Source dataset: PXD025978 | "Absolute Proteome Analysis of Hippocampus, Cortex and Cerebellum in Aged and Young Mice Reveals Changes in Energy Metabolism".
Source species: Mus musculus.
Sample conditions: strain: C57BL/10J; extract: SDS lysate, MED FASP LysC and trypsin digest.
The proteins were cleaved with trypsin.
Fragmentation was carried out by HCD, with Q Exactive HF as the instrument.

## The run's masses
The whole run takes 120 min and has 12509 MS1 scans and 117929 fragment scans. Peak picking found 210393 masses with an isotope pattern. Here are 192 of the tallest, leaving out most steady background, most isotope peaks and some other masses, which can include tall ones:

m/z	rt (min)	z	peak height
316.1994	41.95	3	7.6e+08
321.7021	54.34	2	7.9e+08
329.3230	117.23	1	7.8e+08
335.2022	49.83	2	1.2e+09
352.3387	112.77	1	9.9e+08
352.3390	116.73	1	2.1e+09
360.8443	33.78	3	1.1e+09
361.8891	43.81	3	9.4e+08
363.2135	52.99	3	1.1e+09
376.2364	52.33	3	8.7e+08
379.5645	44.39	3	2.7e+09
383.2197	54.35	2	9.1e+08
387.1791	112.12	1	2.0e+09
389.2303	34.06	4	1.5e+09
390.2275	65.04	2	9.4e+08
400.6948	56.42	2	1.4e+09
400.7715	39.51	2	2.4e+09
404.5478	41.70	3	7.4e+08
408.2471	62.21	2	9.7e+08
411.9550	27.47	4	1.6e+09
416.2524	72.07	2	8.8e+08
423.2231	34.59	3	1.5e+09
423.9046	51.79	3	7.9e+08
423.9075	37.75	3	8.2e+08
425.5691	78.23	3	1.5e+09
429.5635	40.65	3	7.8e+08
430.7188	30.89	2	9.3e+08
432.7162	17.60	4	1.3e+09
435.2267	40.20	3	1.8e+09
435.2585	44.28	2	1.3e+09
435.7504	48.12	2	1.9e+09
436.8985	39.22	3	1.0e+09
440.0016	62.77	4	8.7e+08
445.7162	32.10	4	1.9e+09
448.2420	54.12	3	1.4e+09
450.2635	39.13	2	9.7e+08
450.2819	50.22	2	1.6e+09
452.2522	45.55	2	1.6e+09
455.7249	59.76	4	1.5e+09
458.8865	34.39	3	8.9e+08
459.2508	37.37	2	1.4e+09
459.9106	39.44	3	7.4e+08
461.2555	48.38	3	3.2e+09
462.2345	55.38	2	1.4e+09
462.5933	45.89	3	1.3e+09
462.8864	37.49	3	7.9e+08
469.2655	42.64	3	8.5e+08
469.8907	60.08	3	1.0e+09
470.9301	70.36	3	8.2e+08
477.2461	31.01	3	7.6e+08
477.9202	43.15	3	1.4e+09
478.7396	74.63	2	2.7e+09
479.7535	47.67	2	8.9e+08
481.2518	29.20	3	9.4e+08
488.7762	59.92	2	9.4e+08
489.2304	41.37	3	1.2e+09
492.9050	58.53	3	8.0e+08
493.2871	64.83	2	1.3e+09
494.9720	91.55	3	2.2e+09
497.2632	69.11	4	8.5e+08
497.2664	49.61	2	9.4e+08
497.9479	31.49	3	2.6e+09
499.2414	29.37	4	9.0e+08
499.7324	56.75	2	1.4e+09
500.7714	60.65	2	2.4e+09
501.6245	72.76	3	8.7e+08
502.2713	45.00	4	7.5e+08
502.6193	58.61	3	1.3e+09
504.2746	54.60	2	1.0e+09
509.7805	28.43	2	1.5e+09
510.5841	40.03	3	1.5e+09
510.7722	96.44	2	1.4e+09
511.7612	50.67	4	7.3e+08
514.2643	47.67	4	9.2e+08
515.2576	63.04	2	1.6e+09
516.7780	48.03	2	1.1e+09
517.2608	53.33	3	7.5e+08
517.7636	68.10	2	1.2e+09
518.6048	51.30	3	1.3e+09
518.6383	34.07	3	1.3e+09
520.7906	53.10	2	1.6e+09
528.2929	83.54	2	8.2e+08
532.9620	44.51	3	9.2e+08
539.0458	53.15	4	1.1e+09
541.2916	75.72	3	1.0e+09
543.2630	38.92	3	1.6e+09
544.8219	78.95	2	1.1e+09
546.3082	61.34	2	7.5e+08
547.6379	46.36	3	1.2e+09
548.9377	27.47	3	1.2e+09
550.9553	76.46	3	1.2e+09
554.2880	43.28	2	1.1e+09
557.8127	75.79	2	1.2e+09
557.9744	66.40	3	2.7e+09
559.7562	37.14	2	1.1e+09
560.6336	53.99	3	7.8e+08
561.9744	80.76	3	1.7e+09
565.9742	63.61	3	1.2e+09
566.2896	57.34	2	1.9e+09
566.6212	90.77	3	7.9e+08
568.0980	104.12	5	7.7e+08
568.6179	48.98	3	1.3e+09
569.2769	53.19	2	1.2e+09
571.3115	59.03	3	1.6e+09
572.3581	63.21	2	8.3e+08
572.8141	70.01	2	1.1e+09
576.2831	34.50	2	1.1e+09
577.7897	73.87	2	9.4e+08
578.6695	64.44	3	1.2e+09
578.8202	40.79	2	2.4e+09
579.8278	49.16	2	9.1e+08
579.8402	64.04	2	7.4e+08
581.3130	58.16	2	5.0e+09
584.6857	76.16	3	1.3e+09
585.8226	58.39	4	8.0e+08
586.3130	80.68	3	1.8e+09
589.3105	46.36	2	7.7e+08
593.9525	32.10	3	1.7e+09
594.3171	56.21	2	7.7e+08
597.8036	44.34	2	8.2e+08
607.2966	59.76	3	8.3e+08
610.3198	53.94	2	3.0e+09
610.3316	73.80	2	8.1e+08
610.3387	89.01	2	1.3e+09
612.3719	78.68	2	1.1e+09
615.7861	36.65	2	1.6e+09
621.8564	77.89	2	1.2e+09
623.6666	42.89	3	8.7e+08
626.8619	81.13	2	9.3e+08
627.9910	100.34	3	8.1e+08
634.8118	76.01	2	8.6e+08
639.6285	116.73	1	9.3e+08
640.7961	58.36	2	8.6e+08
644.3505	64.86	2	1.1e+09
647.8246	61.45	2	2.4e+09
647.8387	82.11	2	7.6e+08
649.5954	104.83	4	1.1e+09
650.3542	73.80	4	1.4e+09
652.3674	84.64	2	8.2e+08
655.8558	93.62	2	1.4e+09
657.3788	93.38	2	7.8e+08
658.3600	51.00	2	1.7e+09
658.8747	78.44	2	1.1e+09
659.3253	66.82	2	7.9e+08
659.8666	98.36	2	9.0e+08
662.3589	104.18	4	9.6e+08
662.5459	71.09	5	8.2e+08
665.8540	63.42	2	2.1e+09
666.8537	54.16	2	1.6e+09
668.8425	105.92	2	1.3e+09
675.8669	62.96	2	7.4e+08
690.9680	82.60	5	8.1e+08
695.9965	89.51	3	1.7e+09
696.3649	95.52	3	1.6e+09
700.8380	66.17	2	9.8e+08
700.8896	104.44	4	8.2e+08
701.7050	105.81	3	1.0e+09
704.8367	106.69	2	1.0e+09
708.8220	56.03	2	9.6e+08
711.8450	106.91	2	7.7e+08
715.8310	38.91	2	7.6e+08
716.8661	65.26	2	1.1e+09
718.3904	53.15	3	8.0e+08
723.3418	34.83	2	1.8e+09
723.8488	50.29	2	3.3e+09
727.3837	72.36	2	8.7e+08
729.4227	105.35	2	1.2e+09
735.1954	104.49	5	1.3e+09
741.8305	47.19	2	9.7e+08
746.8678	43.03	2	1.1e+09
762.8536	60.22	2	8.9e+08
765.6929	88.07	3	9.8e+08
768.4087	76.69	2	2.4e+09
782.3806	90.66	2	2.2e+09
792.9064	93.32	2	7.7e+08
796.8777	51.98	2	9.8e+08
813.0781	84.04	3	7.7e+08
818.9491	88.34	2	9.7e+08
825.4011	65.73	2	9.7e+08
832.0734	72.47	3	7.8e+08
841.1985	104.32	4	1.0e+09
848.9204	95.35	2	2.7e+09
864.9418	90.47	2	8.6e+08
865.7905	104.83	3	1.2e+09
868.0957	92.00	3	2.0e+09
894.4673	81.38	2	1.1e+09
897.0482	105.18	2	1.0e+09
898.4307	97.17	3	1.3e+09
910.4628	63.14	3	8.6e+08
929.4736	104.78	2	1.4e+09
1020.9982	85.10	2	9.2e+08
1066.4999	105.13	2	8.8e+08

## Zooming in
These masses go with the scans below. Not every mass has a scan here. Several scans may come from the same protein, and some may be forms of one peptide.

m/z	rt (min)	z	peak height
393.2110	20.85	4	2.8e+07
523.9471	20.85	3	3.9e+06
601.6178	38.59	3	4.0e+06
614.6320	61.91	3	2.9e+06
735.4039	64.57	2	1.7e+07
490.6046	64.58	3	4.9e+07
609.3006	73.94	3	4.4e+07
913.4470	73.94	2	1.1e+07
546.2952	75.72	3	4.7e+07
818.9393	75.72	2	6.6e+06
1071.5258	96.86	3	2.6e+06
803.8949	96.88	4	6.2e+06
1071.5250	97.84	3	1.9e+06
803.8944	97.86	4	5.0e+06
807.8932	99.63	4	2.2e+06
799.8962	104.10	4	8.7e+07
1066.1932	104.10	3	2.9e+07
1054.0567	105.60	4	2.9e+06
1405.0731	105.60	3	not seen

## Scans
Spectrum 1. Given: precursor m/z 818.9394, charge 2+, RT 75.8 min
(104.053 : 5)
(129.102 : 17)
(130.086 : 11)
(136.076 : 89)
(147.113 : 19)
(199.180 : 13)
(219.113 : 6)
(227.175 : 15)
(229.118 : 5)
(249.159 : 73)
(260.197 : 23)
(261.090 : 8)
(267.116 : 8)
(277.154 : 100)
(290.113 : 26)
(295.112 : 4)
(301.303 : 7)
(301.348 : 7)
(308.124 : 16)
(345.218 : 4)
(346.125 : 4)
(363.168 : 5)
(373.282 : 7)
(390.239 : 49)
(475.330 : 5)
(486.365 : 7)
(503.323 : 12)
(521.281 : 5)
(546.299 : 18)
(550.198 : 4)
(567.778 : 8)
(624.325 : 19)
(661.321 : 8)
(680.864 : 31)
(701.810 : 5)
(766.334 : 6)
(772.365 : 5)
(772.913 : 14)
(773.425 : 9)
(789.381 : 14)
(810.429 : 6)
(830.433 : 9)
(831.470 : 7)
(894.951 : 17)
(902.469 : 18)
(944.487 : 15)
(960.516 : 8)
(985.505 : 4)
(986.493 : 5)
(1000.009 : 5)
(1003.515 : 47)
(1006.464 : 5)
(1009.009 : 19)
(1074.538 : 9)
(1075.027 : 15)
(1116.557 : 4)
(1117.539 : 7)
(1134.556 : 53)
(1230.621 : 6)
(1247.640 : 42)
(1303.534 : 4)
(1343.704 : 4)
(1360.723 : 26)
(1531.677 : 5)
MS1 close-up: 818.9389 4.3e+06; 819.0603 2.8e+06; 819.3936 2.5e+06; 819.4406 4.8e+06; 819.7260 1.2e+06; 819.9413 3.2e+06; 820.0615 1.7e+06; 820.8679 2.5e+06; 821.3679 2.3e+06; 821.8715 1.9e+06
Matched peaks: [(147.113, "y_1"), (546.299, "y_4"), (661.321, "y_5"), (789.381, "y_6"), (902.469, "y_7"), (1003.515, "y_8"), (1134.556, "y_9"), (567.778, "y_9++"), (1247.640, "y_10"), (624.325, "y_10++"), (1360.723, "y_11"), (680.864, "y_11++"), (277.154, "b_2"), (390.239, "b_3"), (503.323, "b_4"), (129.102, "y_1-H2O"), (130.086, "y_1-NH3"), (772.365, "y_6-NH3"), (985.505, "y_8-H2O"), (986.493, "y_8-NH3"), (1117.539, "y_9-NH3"), (1230.621, "y_10-NH3"), (1343.704, "b_11-H2O"), (249.159, "a_2"), (475.330, "a_4"), (810.429, "parent-NH3++"), (199.180, "int. II-CO"), (227.175, "int. II"), (104.053, "Imm-M"), (136.076, "Imm-Y")]
Peptide: YIILMTLQDRNEK
Posterior probability: 99%
Protein: NADP-dependent malic enzyme, mitochondrial (Me3, Q8BMF3)

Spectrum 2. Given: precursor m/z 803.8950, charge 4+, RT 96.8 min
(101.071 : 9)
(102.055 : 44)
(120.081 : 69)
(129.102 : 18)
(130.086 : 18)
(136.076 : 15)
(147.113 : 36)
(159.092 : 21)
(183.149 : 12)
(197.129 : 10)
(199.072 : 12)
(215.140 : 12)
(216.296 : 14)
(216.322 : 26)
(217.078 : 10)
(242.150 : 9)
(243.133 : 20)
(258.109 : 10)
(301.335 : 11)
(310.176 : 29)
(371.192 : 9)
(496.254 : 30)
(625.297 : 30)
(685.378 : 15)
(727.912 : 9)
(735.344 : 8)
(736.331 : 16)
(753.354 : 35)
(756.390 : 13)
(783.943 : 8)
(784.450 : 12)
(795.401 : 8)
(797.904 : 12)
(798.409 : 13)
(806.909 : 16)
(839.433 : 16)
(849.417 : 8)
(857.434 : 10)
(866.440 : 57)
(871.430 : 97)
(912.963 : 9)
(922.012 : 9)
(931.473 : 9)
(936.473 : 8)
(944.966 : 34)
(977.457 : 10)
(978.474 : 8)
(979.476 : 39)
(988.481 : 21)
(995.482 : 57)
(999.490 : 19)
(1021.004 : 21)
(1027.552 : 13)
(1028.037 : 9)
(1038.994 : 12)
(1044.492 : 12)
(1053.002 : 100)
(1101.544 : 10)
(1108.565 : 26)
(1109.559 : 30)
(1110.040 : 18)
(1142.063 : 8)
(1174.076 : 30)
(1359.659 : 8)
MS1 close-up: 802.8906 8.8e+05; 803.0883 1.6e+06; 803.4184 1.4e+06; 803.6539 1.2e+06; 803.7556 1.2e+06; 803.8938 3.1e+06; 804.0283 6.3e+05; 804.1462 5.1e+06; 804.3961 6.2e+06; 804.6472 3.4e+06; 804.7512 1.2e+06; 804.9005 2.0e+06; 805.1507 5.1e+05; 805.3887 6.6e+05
Matched peaks: [(147.113, "y_1"), (310.176, "y_2"), (496.254, "y_3"), (625.297, "y_4"), (753.354, "y_5"), (866.440, "y_6"), (995.482, "y_7"), (1108.565, "y_8"), (999.490, "b_8"), (756.390, "b_12++"), (806.909, "b_13++"), (871.430, "b_14++"), (944.966, "b_15++"), (988.481, "b_16++"), (1053.002, "b_17++"), (1174.076, "b_19++"), (129.102, "y_1-H2O"), (130.086, "y_1-NH3"), (735.344, "y_5-H2O"), (736.331, "y_5-NH3"), (849.417, "y_6-NH3"), (797.904, "b_13-H2O++"), (979.476, "b_16-H2O++"), (1044.492, "b_17-NH3++"), (215.140, "int. EL-CO"), (242.150, "int. LQ"), (243.133, "int. EL"), (258.109, "int. QE"), (371.192, "int. ELQ"), (101.071, "Imm-Q"), (102.055, "Imm-E"), (120.081, "Imm-F"), (136.076, "Imm-Y"), (159.092, "Imm-W"), (798.409, "b_13-H2O++ 13C"), (1109.559, "y_8 13C")]
Peptide: LRPEM(ox)LQDLRENTEFSELELQEWYK
Posterior probability: 99%
Protein: Neuron-specific calcium-binding protein hippocalcin (Hpca, P84075)

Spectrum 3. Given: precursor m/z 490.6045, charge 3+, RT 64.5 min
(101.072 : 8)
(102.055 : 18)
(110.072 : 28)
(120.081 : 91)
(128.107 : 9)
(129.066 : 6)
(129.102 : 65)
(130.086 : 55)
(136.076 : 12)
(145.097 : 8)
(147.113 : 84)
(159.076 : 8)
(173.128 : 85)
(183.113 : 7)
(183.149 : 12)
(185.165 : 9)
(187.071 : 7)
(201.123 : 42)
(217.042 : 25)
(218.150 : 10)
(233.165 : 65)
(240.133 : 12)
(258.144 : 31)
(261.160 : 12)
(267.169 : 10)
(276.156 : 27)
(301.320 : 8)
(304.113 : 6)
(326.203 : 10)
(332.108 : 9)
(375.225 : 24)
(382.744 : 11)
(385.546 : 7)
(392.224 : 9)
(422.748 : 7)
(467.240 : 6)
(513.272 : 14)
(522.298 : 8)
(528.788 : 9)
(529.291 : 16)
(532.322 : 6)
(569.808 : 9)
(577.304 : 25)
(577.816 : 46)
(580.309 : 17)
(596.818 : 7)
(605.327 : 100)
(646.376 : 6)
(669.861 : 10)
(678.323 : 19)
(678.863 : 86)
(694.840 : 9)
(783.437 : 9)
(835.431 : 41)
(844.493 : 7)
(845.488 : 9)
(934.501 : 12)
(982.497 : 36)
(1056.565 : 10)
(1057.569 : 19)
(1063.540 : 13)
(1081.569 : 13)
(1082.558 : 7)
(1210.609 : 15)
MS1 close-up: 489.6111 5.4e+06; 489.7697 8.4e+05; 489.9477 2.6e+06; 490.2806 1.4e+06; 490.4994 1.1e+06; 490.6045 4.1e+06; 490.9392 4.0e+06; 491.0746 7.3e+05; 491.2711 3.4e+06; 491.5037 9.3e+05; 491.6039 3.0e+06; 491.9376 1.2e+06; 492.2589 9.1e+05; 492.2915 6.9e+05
Matched peaks: [(147.113, "y_1"), (276.156, "y_2"), (375.225, "y_3"), (605.327, "y_10++"), (678.863, "y_11++"), (261.160, "b_2"), (129.102, "y_1-H2O"), (130.086, "y_1-NH3"), (258.144, "y_2-H2O"), (596.818, "y_10-NH3++"), (669.861, "y_11-H2O++"), (233.165, "a_2"), (304.113, "int. TSD"), (467.240, "int. FYR"), (532.322, "int. YRVL"), (102.055, "Imm-E"), (120.081, "Imm-F"), (136.076, "Imm-Y")]
Peptide: LFYRVLTSDVEK
Posterior probability: 99%
Protein: NADP-dependent malic enzyme, mitochondrial (Me3, Q8BMF3)

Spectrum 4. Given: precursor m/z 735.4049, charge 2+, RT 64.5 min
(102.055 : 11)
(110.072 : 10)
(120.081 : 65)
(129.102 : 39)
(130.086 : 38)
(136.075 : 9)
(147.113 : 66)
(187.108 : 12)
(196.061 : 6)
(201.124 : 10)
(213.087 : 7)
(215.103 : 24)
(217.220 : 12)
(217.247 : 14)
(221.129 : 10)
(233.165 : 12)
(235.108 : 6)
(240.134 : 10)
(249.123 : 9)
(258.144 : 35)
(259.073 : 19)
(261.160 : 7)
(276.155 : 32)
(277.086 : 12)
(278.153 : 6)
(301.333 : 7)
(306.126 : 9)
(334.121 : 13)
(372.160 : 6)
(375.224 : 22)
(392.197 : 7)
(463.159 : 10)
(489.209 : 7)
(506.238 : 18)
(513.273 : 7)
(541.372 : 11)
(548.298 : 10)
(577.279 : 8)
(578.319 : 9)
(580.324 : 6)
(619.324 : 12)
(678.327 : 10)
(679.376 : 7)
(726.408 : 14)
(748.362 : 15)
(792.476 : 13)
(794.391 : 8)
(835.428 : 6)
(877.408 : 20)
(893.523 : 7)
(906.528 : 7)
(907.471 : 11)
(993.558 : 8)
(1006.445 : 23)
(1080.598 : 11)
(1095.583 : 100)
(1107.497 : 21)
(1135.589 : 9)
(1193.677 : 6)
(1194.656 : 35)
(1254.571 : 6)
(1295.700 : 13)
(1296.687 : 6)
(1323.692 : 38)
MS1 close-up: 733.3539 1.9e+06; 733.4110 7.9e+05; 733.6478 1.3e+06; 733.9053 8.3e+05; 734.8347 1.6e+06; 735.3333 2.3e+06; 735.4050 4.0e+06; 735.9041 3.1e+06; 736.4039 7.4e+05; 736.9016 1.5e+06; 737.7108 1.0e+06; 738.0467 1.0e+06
The same neutral mass as scan 3, at another charge and at about the same time. The peaks in common include scan 3's b_2, y_1, y_2 and y_3.
Matched peaks: [(147.113, "y_1"), (276.155, "y_2"), (375.224, "y_3"), (577.279, "y_5"), (678.327, "y_6"), (261.160, "b_2"), (580.324, "b_4"), (792.476, "b_6"), (893.523, "b_7"), (1095.583, "b_9"), (548.298, "b_9++"), (1194.656, "b_10"), (1323.692, "b_11"), (129.102, "y_1-H2O"), (130.086, "y_1-NH3"), (258.144, "y_2-H2O"), (233.165, "a_2"), (1295.700, "a_11"), (102.055, "Imm-E"), (120.081, "Imm-F"), (136.075, "Imm-Y")]
Peptide: LFYRVLTSDVEK
Posterior probability: 99%
Protein: NADP-dependent malic enzyme, mitochondrial (Me3, Q8BMF3)
Likely co-fragmented peptide: VDFTEEEINNMK (2+, m/z 734.83): b_2 215.103, y_2 278.153, y_3 392.197, y_4 506.238, y_5 619.324, y_6 748.362, y_7 877.408, y_8 1006.445, y_9 1107.497, y_10 1254.571

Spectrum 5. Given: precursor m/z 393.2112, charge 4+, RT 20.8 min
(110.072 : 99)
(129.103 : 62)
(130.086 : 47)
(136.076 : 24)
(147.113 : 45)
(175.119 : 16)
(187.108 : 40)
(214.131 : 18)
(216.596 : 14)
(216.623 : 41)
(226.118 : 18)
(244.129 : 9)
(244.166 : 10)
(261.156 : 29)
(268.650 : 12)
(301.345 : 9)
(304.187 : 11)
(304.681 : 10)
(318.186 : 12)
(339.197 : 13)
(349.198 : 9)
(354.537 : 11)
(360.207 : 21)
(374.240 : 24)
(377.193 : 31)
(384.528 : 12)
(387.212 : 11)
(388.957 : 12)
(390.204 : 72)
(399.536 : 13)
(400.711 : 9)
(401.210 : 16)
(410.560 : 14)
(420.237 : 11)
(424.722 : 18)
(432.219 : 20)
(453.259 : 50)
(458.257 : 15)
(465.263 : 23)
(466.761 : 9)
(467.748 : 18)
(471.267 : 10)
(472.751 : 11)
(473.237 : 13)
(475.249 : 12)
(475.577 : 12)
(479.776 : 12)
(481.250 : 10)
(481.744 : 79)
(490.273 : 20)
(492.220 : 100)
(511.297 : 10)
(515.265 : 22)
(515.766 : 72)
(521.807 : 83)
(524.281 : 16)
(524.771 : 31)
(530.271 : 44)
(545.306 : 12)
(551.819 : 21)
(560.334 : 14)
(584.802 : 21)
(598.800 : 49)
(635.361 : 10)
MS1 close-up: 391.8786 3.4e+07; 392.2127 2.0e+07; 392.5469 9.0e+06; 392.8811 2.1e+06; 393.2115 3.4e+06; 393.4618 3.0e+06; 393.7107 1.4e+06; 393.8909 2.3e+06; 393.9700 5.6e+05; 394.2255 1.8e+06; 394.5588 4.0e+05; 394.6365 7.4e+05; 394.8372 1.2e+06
Matched peaks: [(147.113, "y_1"), (261.156, "y_2"), (374.240, "y_3"), (511.297, "y_4"), (304.681, "y_5++"), (490.273, "y_8++"), (360.207, "y_9+++"), (214.131, "b_2"), (377.193, "b_3"), (492.220, "b_4"), (424.722, "b_7++"), (481.744, "b_8++"), (530.271, "b_9++"), (598.800, "b_10++"), (399.536, "b_10+++"), (475.249, "b_12+++"), (129.103, "y_1-H2O"), (130.086, "y_1-NH3"), (244.129, "y_2-NH3"), (349.198, "a_3"), (388.957, "parent-NH3++++"), (471.267, "int. VTRN"), (110.072, "Imm-H"), (136.076, "Imm-Y")]
Peptide: RGYDVTRNPHLNK
Posterior probability: 99%
Protein: NADP-dependent malic enzyme, mitochondrial (Me3, Q8BMF3)

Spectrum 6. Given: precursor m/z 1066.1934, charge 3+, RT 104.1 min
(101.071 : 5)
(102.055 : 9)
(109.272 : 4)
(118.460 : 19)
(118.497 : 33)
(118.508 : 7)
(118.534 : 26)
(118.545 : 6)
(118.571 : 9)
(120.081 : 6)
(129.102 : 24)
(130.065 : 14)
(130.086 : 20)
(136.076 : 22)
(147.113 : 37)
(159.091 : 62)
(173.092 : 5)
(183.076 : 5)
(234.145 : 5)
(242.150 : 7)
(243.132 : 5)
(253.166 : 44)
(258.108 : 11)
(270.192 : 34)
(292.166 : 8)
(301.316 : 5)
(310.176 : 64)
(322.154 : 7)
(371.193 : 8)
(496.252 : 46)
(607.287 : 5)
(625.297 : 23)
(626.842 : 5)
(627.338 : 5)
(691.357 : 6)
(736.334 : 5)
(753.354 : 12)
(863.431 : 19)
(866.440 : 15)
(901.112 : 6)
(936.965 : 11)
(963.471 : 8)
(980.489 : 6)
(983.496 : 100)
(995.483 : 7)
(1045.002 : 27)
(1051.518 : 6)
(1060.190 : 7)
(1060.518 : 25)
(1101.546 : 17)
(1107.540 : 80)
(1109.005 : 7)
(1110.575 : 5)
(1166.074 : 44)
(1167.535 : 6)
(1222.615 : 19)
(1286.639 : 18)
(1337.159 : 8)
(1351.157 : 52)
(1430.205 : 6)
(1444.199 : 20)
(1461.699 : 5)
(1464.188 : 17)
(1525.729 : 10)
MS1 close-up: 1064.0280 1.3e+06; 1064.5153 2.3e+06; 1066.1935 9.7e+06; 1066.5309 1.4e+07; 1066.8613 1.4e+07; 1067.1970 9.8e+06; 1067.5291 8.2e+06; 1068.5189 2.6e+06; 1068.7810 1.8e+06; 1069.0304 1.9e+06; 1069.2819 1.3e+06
Compared with scan 2, the neutral mass is about 15.99 Da lighter. Shared peaks include that scan's y_1, y_2, y_3, y_4, y_5, y_6 and y_7. Moved by the same mass, divided by the ion's charge: scan 2's b_8 to 983.496, b_14++ to 863.431, b_15++ to 936.965, b_16++ to 980.489, b_17++ to 1045.002.
Matched peaks: [(147.113, "y_1"), (310.176, "y_2"), (496.252, "y_3"), (625.297, "y_4"), (753.354, "y_5"), (866.440, "y_6"), (995.483, "y_7"), (1107.540, "y_17++"), (1464.188, "y_23++"), (270.192, "b_2"), (983.496, "b_8"), (626.842, "b_10++"), (863.431, "b_14++"), (936.965, "b_15++"), (980.489, "b_16++"), (1045.002, "b_17++"), (1101.546, "b_18++"), (1166.074, "b_19++"), (1222.615, "b_20++"), (1286.639, "b_21++"), (1351.157, "b_22++"), (1444.199, "b_23++"), (1525.729, "b_24++"), (129.102, "y_1-H2O"), (130.086, "y_1-NH3"), (292.166, "y_2-H2O"), (607.287, "y_4-H2O"), (736.334, "y_5-NH3"), (253.166, "b_2-NH3"), (1060.190, "parent-H2O+++"), (1060.518, "parent-NH3+++"), (242.150, "int. LQ"), (243.132, "int. EL"), (258.108, "int. QE"), (371.193, "int. ELQ"), (101.071, "Imm-Q"), (102.055, "Imm-E"), (120.081, "Imm-F"), (136.076, "Imm-Y"), (159.091, "Imm-W"), (627.338, "b_10++ 13C")]
Peptide: LRPEMLQDLRENTEFSELELQEWYK
Posterior probability: 99%
Protein: Neuron-specific calcium-binding protein hippocalcin (Hpca, P84075)

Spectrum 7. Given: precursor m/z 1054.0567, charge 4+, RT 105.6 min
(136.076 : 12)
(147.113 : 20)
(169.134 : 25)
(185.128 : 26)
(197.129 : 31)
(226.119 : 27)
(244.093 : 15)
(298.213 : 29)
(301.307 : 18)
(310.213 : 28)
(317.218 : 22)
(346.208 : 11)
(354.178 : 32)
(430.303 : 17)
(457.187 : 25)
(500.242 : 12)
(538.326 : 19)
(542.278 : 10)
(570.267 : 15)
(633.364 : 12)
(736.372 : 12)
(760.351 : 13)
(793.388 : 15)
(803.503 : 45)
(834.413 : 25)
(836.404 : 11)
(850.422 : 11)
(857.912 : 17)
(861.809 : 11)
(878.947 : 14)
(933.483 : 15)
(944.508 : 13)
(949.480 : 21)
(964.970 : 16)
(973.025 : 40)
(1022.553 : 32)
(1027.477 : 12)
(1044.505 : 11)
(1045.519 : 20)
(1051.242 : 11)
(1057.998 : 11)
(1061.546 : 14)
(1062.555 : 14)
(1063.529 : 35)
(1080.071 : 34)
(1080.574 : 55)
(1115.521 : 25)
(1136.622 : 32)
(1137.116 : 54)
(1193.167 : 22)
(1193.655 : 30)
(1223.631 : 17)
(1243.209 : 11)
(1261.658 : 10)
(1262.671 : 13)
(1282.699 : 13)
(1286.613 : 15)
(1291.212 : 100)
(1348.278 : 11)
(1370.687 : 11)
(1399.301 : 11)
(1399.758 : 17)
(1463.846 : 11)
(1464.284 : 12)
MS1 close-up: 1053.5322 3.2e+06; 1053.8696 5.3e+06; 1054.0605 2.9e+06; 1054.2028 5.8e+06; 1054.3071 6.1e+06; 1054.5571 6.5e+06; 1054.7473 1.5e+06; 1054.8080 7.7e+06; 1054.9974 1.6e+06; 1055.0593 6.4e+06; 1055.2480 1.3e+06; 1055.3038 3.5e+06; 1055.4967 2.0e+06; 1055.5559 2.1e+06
Matched peaks: [(147.113, "y_1"), (317.218, "y_3"), (430.303, "y_4"), (803.503, "y_7"), (944.508, "y_16++"), (973.025, "y_17++"), (1022.553, "y_18++"), (1080.071, "y_19++"), (1136.622, "y_20++"), (1193.167, "y_21++"), (1291.212, "y_23++"), (185.128, "b_2"), (298.213, "b_3"), (633.364, "b_6"), (736.372, "b_7"), (793.388, "b_8"), (850.422, "b_9"), (949.480, "b_10"), (1063.529, "b_11"), (1282.699, "y_23-NH3++"), (1045.519, "b_11-H2O"), (169.134, "int. PV-CO"), (197.129, "int. PV"), (226.119, "int. PQ"), (244.093, "int. NE"), (310.213, "int. LPV"), (354.178, "int. PQQ"), (457.187, "int. PQQC"), (538.326, "int. PVLLD"), (570.267, "int. PQQCL"), (136.076, "Imm-Y"), (1080.574, "y_19++ 13C"), (1137.116, "y_20++ 13C")]
Peptide: LALYTACGGVNPQQCLPVLLDVGTNNEELLRDPLYIGLK
Posterior probability: 99%
Protein: NADP-dependent malic enzyme, mitochondrial (Me3, Q8BMF3)

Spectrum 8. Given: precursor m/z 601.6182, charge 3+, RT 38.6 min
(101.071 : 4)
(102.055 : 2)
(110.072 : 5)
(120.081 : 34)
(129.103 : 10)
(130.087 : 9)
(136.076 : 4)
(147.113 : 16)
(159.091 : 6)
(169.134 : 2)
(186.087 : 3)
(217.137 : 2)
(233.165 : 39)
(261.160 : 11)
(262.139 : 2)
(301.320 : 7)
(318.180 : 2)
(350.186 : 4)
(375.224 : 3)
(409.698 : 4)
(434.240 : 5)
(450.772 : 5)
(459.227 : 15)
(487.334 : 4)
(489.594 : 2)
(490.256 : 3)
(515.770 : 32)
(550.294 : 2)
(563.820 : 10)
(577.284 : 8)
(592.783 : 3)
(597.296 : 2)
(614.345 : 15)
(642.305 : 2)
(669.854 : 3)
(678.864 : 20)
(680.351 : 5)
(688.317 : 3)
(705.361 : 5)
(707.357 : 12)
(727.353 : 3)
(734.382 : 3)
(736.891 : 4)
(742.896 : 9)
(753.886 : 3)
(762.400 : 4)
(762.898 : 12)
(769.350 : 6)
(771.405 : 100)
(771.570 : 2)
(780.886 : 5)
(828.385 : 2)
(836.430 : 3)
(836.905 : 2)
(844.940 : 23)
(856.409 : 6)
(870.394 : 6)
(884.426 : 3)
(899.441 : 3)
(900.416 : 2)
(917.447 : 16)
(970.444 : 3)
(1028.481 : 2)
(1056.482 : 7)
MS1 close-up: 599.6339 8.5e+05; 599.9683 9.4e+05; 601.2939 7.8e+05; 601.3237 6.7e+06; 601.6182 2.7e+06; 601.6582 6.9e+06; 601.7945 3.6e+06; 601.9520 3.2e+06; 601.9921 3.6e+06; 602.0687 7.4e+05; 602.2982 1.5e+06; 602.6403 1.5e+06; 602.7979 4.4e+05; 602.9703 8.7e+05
Matched peaks: [(147.113, "y_1"), (262.139, "y_2"), (375.224, "y_3"), (490.256, "y_4"), (577.284, "y_5"), (727.353, "b_5"), (856.409, "b_6"), (970.444, "b_7"), (129.103, "y_1-H2O"), (130.087, "y_1-NH3"), (688.317, "y_6-NH3"), (217.137, "a_2"), (101.071, "Imm-Q"), (102.055, "Imm-E"), (136.076, "Imm-Y")]
Peptide: IMRYYENQQSDLDK
Posterior probability: 90%
Protein: NADP-dependent malic enzyme, mitochondrial (Me3, Q8BMF3)

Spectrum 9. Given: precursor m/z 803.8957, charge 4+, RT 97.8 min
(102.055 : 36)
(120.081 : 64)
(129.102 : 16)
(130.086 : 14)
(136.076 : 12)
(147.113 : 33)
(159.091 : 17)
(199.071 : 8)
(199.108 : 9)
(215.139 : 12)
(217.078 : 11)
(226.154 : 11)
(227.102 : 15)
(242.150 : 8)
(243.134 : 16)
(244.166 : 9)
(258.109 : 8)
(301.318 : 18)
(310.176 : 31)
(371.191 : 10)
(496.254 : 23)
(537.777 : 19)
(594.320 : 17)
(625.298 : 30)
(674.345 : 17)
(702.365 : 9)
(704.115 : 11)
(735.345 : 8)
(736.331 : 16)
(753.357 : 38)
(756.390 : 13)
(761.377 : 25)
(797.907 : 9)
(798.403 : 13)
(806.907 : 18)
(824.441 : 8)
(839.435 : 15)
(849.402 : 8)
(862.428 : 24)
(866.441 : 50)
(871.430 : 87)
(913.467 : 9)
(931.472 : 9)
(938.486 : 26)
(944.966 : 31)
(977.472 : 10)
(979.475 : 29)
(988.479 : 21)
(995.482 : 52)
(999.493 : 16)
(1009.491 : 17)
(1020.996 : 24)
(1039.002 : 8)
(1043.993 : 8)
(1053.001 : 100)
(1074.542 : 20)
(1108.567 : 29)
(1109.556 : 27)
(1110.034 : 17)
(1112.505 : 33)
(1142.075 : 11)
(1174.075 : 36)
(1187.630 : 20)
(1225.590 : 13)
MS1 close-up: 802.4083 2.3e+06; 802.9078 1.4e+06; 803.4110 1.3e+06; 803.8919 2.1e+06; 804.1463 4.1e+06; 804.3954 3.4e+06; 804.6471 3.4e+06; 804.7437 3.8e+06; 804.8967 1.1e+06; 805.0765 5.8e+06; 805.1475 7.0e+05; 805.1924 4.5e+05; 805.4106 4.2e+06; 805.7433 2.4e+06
The same precursor as scan 2. Shared peaks include scan 2's y_1, y_2, y_3, y_4, y_5, y_6, y_7 and y_8.
Matched peaks: [(147.113, "y_1"), (310.176, "y_2"), (496.254, "y_3"), (625.298, "y_4"), (753.357, "y_5"), (866.441, "y_6"), (995.482, "y_7"), (1108.567, "y_8"), (999.493, "b_8"), (756.390, "b_12++"), (806.907, "b_13++"), (871.430, "b_14++"), (944.966, "b_15++"), (988.479, "b_16++"), (1053.001, "b_17++"), (1174.075, "b_19++"), (129.102, "y_1-H2O"), (130.086, "y_1-NH3"), (735.345, "y_5-H2O"), (736.331, "y_5-NH3"), (977.472, "y_7-H2O"), (797.907, "b_13-H2O++"), (798.403, "b_13-NH3++"), (862.428, "b_14-H2O++"), (979.475, "b_16-H2O++"), (1043.993, "b_17-H2O++"), (199.108, "int. PE-CO"), (215.139, "int. EL-CO"), (227.102, "int. PE"), (242.150, "int. LQ"), (243.134, "int. EL"), (258.109, "int. QE"), (371.191, "int. ELQ"), (102.055, "Imm-E"), (120.081, "Imm-F"), (136.076, "Imm-Y"), (159.091, "Imm-W")]
Peptide: LRPEM(ox)LQDLRENTEFSELELQEWYK
Posterior probability: 99%
Protein: Neuron-specific calcium-binding protein hippocalcin (Hpca, P84075)

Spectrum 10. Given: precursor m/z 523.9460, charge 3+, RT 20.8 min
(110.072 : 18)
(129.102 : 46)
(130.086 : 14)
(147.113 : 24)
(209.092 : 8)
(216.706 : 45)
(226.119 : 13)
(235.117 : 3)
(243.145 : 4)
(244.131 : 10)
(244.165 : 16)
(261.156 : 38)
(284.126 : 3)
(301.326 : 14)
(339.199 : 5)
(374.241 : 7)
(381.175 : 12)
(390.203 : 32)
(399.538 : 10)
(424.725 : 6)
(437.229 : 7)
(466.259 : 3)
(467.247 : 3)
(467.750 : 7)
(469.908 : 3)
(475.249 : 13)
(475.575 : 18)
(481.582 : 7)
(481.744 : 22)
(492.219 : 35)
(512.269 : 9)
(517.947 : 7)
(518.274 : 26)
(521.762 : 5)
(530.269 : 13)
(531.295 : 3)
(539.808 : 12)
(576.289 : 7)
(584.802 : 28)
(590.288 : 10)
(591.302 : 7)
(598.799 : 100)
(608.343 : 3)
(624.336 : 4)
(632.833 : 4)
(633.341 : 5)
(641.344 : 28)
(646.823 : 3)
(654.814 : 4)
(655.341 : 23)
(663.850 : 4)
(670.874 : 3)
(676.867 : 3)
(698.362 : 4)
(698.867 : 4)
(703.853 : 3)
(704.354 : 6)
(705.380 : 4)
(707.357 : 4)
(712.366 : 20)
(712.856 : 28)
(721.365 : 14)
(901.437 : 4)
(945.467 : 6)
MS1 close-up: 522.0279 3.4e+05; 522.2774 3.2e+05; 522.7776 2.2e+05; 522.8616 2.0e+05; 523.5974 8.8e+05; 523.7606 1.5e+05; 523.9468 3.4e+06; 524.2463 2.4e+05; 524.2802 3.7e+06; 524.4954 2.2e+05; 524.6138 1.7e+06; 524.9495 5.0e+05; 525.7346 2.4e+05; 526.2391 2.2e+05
The same neutral mass as scan 5, in a different charge state and at about the same time. The peaks in common include that scan's b_4, b_7++, b_8++, b_9++, b_10++, y_1, y_2 and y_3.
Matched peaks: [(147.113, "y_1"), (261.156, "y_2"), (374.241, "y_3"), (608.343, "y_5"), (539.808, "y_9++"), (707.357, "y_12++"), (492.219, "b_4"), (424.725, "b_7++"), (481.744, "b_8++"), (530.269, "b_9++"), (598.799, "b_10++"), (655.341, "b_11++"), (712.366, "b_12++"), (129.102, "y_1-H2O"), (130.086, "y_1-NH3"), (243.145, "y_2-H2O"), (244.131, "y_2-NH3"), (531.295, "y_9-NH3++"), (698.362, "y_12-H2O++"), (521.762, "b_9-NH3++"), (590.288, "b_10-NH3++"), (646.823, "b_11-NH3++"), (703.853, "b_12-NH3++"), (517.947, "parent-H2O+++"), (518.274, "parent-NH3+++"), (235.117, "int. PH"), (110.072, "Imm-H"), (698.867, "y_12-H2O++ 13C")]
Peptide: RGYDVTRNPHLNK
Posterior probability: 99%
Protein: NADP-dependent malic enzyme, mitochondrial (Me3, Q8BMF3)

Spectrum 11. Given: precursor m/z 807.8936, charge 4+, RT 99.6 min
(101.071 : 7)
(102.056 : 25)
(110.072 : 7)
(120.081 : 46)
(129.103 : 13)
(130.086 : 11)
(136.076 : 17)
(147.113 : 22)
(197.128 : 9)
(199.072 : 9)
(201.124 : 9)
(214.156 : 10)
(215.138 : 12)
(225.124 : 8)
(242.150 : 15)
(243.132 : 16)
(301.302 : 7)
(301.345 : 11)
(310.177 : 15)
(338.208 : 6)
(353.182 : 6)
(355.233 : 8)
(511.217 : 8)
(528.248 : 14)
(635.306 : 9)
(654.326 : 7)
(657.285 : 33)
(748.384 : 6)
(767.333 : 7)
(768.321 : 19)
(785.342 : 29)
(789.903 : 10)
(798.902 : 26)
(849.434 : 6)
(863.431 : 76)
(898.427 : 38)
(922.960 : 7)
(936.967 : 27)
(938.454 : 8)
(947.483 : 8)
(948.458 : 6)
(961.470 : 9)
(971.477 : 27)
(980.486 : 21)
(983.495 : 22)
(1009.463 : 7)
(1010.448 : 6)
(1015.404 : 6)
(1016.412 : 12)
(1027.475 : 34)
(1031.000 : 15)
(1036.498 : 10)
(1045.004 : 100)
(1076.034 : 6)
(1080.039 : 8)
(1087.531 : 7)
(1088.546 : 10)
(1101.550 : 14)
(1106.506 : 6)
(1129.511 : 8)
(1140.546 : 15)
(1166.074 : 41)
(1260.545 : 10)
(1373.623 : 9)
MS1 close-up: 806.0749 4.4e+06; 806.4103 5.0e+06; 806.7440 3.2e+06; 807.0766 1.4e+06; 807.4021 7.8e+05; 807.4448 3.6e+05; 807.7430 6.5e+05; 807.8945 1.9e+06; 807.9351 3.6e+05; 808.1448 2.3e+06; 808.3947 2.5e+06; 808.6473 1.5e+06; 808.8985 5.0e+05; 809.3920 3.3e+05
Relative to scan 6, this peptide measures about 31.99 Da heavier. Shared peaks include that scan's b_14++, b_15++, b_16++, b_17++, b_18++, b_19++, y_1 and y_2. Moved by the same mass: scan 6's y_3 to 528.248, y_4 to 657.285, y_5 to 785.342, y_6 to 898.427, y_7 to 1027.475.
Matched peaks: [(147.113, "y_1"), (310.177, "y_2"), (528.248, "y_3"), (657.285, "y_4"), (785.342, "y_5"), (898.427, "y_6"), (1027.475, "y_7"), (1140.546, "y_8"), (635.306, "y_9++"), (983.495, "b_8"), (748.384, "b_12++"), (798.902, "b_13++"), (863.431, "b_14++"), (936.967, "b_15++"), (980.486, "b_16++"), (1045.004, "b_17++"), (1101.550, "b_18++"), (1166.074, "b_19++"), (129.103, "y_1-H2O"), (130.086, "y_1-NH3"), (511.217, "y_3-NH3"), (767.333, "y_5-H2O"), (768.321, "y_5-NH3"), (1009.463, "y_7-H2O"), (1010.448, "y_7-NH3"), (789.903, "b_13-H2O++"), (971.477, "b_16-H2O++"), (1036.498, "b_17-NH3++"), (214.156, "int. LQ-CO"), (215.138, "int. EL-CO"), (225.124, "int. EL-H2O"), (242.150, "int. LQ"), (243.132, "int. EL"), (101.071, "Imm-Q"), (102.056, "Imm-E"), (120.081, "Imm-F"), (136.076, "Imm-Y")]
Peptide: LRPEMLQDLRENTEFSELELQEW(diox)YK
Posterior probability: 90%
Protein: Neuron-specific calcium-binding protein hippocalcin (Hpca, P84075)

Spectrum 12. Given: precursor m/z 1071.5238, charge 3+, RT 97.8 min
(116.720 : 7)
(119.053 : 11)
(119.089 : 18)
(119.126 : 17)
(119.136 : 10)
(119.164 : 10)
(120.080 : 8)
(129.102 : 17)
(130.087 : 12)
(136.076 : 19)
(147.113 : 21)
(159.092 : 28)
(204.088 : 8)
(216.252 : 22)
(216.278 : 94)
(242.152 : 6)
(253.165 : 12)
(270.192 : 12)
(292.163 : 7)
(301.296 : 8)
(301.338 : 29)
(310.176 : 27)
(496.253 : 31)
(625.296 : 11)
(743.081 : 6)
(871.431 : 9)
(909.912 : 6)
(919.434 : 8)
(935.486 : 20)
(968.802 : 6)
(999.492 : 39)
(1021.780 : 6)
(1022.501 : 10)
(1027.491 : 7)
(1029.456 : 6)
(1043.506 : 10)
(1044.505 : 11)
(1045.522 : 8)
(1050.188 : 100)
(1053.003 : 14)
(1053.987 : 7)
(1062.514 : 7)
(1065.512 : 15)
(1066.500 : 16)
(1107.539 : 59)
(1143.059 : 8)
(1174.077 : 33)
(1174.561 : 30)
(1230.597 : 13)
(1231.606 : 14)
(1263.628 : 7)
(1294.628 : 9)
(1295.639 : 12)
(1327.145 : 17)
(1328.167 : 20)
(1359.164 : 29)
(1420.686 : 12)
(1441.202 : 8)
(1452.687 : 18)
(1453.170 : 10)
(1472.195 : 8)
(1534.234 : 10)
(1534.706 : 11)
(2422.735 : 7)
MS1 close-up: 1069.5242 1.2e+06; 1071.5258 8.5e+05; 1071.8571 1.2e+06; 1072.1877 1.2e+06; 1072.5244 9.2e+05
The same neutral mass as scan 2, in a different charge state. Recurring here: scan 2's b_8, b_14++, b_17++, b_19++, y_1, y_2, y_3 and y_4.
Matched peaks: [(147.113, "y_1"), (310.176, "y_2"), (496.253, "y_3"), (625.296, "y_4"), (1107.539, "y_17++"), (1472.195, "y_23++"), (270.192, "b_2"), (999.492, "b_8"), (871.431, "b_14++"), (1053.003, "b_17++"), (1174.077, "b_19++"), (1230.597, "b_20++"), (1294.628, "b_21++"), (1359.164, "b_22++"), (129.102, "y_1-H2O"), (130.087, "y_1-NH3"), (292.163, "y_2-H2O"), (253.165, "b_2-NH3"), (1050.188, "parent-CH4SO+++"), (1065.512, "parent-H2O+++"), (120.080, "Imm-F"), (136.076, "Imm-Y"), (159.092, "Imm-W")]
Peptide: LRPEM(ox)LQDLRENTEFSELELQEWYK
Posterior probability: 90%
Protein: Neuron-specific calcium-binding protein hippocalcin (Hpca, P84075)

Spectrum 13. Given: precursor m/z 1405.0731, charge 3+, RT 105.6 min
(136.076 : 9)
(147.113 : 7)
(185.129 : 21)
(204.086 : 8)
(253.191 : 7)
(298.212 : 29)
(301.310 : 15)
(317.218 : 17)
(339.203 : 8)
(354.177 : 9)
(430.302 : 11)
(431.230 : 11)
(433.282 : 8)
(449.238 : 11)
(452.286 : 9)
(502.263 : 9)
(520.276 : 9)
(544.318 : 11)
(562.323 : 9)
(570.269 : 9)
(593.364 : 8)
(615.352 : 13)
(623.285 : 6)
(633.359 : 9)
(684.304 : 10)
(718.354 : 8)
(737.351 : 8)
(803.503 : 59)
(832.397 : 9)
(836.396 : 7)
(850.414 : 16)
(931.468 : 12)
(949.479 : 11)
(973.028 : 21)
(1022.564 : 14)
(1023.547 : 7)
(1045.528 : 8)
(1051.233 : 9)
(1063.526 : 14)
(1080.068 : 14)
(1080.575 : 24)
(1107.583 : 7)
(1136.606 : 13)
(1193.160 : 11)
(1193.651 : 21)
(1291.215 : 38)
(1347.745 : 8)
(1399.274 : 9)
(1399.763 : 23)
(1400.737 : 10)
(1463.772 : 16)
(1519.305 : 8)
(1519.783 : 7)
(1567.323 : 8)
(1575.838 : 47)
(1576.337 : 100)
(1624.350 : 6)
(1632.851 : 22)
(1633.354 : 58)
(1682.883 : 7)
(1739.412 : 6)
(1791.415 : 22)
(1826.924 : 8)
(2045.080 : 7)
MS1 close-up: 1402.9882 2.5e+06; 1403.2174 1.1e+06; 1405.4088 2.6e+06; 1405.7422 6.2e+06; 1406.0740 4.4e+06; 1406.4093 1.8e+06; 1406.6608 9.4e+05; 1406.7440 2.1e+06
Same neutral mass as scan 7, at another charge and at about the same time. The peaks in common include that scan's y_4, y_7, y_17++, y_18++, y_19++, y_20++, y_21++ and y_23++.
Matched peaks: [(147.113, "y_1"), (317.218, "y_3"), (430.302, "y_4"), (593.364, "y_5"), (803.503, "y_7"), (973.028, "y_17++"), (1022.564, "y_18++"), (1080.068, "y_19++"), (1136.606, "y_20++"), (1193.160, "y_21++"), (1291.215, "y_23++"), (1347.745, "y_24++"), (1399.274, "y_25++"), (1575.838, "y_28++"), (1632.851, "y_29++"), (1739.412, "y_32++"), (185.129, "b_2"), (298.212, "b_3"), (562.323, "b_5"), (633.359, "b_6"), (850.414, "b_9"), (949.479, "b_10"), (1063.526, "b_11"), (1567.323, "y_28-NH3++"), (1624.350, "y_29-NH3++"), (544.318, "b_5-H2O"), (615.352, "b_6-H2O"), (718.354, "b_7-H2O"), (832.397, "b_9-H2O"), (931.468, "b_10-H2O"), (1045.528, "b_11-H2O"), (354.177, "int. PQQ"), (449.238, "int. ALYT"), (570.269, "int. PQQCL"), (136.076, "Imm-Y"), (1080.575, "y_19++ 13C"), (1193.651, "y_21++ 13C"), (1576.337, "y_28++ 13C"), (1633.354, "y_29++ 13C")]
Peptide: LALYTACGGVNPQQCLPVLLDVGTNNEELLRDPLYIGLK
Posterior probability: 99%
Protein: NADP-dependent malic enzyme, mitochondrial (Me3, Q8BMF3)

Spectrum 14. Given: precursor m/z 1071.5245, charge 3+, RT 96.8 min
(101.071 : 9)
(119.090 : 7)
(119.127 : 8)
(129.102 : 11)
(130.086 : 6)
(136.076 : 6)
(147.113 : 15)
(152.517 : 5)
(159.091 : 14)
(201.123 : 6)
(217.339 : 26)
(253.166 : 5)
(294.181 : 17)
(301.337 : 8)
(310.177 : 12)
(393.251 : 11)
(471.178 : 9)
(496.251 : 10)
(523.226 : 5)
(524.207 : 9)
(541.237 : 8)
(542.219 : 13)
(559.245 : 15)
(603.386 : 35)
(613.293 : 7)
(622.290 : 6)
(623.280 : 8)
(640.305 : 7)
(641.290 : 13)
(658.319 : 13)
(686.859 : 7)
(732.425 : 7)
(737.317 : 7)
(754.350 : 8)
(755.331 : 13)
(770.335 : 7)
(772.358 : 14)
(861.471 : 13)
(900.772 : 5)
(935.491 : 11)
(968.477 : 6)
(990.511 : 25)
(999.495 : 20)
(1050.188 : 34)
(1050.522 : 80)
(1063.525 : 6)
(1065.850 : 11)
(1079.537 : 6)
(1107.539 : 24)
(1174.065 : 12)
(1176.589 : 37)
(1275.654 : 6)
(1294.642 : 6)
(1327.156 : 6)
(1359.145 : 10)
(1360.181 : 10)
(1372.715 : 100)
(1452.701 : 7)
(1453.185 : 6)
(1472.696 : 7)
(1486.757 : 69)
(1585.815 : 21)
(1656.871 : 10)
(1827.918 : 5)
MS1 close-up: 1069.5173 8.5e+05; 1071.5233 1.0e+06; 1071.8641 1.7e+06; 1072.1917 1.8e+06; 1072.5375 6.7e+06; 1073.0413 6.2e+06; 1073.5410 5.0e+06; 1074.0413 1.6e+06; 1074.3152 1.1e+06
Same neutral mass as scan 2, at another charge and at about the same time. Recurring here: scan 2's b_8, b_19++, y_1, y_2 and y_3.
Matched peaks: [(147.113, "y_1"), (310.177, "y_2"), (496.251, "y_3"), (1107.539, "y_17++"), (999.495, "b_8"), (1174.065, "b_19++"), (1294.642, "b_21++"), (1359.145, "b_22++"), (129.102, "y_1-H2O"), (130.086, "y_1-NH3"), (253.166, "b_2-NH3"), (935.491, "b_8-CH4SO"), (1050.188, "parent-CH4SO+++"), (1065.850, "parent-NH3+++"), (101.071, "Imm-Q"), (136.076, "Imm-Y"), (159.091, "Imm-W"), (1050.522, "parent-CH4SO+++ 13C")]
Peptide: LRPEM(ox)LQDLRENTEFSELELQEWYK
Posterior probability: 90%
Protein: Neuron-specific calcium-binding protein hippocalcin (Hpca, P84075)

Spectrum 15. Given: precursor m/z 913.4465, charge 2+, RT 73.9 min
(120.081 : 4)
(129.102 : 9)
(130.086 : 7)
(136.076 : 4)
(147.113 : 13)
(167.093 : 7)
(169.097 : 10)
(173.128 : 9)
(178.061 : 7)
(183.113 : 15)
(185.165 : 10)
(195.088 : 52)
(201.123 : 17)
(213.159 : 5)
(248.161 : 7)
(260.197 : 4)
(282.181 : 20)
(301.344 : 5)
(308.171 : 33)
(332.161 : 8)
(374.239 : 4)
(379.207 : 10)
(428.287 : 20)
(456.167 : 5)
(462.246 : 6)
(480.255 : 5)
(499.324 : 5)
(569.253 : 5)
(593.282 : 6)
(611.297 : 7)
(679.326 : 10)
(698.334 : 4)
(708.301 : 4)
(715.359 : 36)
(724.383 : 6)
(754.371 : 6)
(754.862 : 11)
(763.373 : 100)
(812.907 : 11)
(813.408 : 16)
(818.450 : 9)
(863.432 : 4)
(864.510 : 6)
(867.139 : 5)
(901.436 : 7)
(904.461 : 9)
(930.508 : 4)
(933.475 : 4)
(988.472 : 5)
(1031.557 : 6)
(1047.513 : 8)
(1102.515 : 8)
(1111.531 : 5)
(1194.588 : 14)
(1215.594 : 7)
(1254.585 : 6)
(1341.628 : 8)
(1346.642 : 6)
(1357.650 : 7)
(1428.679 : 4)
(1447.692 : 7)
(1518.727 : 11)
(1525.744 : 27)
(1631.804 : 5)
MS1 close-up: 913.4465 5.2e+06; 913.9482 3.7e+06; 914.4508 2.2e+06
Matched peaks: [(147.113, "y_1"), (260.197, "y_2"), (374.239, "y_3"), (715.359, "y_6"), (901.436, "y_7"), (988.472, "y_8"), (1102.515, "y_9"), (1215.594, "y_10"), (1346.642, "y_11"), (1447.692, "y_12"), (1518.727, "y_13"), (1631.804, "y_14"), (195.088, "b_2"), (308.171, "b_3"), (379.207, "b_4"), (480.255, "b_5"), (611.297, "b_6"), (724.383, "b_7"), (1111.531, "b_10"), (129.102, "y_1-H2O"), (130.086, "y_1-NH3"), (698.334, "y_6-NH3"), (462.246, "b_5-H2O"), (593.282, "b_6-H2O"), (167.093, "a_2"), (569.253, "int. PEDNI")]
Peptide: GHIATMLNSWPEDNIK
Posterior probability: 99%
Protein: NADP-dependent malic enzyme, mitochondrial (Me3, Q8BMF3)

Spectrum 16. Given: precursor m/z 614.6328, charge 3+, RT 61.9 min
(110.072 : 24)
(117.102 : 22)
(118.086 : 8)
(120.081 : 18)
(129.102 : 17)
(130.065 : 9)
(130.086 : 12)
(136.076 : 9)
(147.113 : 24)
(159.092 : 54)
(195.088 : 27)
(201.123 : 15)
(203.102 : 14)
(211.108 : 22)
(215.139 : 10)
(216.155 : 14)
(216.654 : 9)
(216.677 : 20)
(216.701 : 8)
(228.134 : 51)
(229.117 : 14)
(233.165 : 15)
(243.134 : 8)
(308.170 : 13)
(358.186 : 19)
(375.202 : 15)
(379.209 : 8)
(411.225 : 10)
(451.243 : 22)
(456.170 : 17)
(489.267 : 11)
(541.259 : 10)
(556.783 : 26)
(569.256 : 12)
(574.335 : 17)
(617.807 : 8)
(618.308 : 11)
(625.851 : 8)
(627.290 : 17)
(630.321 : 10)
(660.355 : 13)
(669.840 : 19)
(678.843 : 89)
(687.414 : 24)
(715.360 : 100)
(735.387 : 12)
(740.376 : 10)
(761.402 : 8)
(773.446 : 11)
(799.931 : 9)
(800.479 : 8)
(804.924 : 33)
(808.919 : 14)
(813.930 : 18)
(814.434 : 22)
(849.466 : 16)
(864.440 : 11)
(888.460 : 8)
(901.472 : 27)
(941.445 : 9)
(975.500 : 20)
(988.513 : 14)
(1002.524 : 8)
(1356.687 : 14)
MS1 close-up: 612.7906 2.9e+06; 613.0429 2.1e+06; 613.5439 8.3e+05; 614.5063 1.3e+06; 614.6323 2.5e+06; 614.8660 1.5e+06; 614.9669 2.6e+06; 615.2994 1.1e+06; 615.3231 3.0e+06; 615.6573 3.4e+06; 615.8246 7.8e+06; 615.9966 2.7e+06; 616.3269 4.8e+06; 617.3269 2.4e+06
Relative to scan 15, this peptide measures about 16.00 Da heavier. The peaks in common include that scan's b_2, b_3, b_4, y_1 and y_6. Moved by the same mass: scan 15's b_6 to 627.290, b_7 to 740.376.
Matched peaks: [(147.113, "y_1"), (489.267, "y_4"), (618.308, "y_5"), (715.360, "y_6"), (358.186, "y_6++"), (195.088, "b_2"), (308.170, "b_3"), (379.209, "b_4"), (627.290, "b_6"), (740.376, "b_7"), (941.445, "b_9"), (129.102, "y_1-H2O"), (130.086, "y_1-NH3"), (456.170, "int. PEDN"), (569.256, "int. PEDNI"), (110.072, "Imm-H"), (159.092, "Imm-W")]
Peptide: GHIATM(ox)LNSWPEDNIK
Posterior probability: 99%
Protein: NADP-dependent malic enzyme, mitochondrial (Me3, Q8BMF3)
Likely co-fragmented peptide: VQFIPFHSDLGYRHK (3+, m/z 615.32): b_2 228.134, b_3 375.202, y_5 660.355, y_6 773.446, y_8 975.500, y_11 1356.687

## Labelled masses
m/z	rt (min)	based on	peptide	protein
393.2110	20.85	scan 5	RGYDVTRNPHLNK	Me3
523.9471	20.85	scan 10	RGYDVTRNPHLNK	Me3
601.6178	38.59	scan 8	IMRYYENQQSDLDK	Me3
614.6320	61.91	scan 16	GHIATM(ox)LNSWPEDNIK	Me3
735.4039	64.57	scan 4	LFYRVLTSDVEK	Me3
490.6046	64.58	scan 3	LFYRVLTSDVEK	Me3
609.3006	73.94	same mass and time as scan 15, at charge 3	GHIATMLNSWPEDNIK	Me3
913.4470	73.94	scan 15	GHIATMLNSWPEDNIK	Me3
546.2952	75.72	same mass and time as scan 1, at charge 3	YIILMTLQDRNEK	Me3
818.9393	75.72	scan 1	YIILMTLQDRNEK	Me3
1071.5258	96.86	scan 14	LRPEM(ox)LQDLRENTEFSELELQEWYK	Hpca
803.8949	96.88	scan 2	LRPEM(ox)LQDLRENTEFSELELQEWYK	Hpca
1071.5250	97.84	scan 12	LRPEM(ox)LQDLRENTEFSELELQEWYK	Hpca
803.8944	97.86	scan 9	LRPEM(ox)LQDLRENTEFSELELQEWYK	Hpca
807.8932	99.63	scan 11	LRPEMLQDLRENTEFSELELQEW(diox)YK	Hpca
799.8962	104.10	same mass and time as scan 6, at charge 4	LRPEMLQDLRENTEFSELELQEWYK	Hpca
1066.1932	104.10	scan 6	LRPEMLQDLRENTEFSELELQEWYK	Hpca
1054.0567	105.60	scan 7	LALYTACGGVNPQQCLPVLLDVGTNNEELLRDPLYIGLK	Me3
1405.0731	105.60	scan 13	LALYTACGGVNPQQCLPVLLDVGTNNEELLRDPLYIGLK	Me3

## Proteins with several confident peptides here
- Scans 1, 3, 4, 5, 7, 8, 10, 13, 15 and 16: 6 peptides of NADP-dependent malic enzyme, mitochondrial (Me3, Q8BMF3). These scans cover residues 49-61, 93-131, 166-181 and 209-247 of its 604 residues.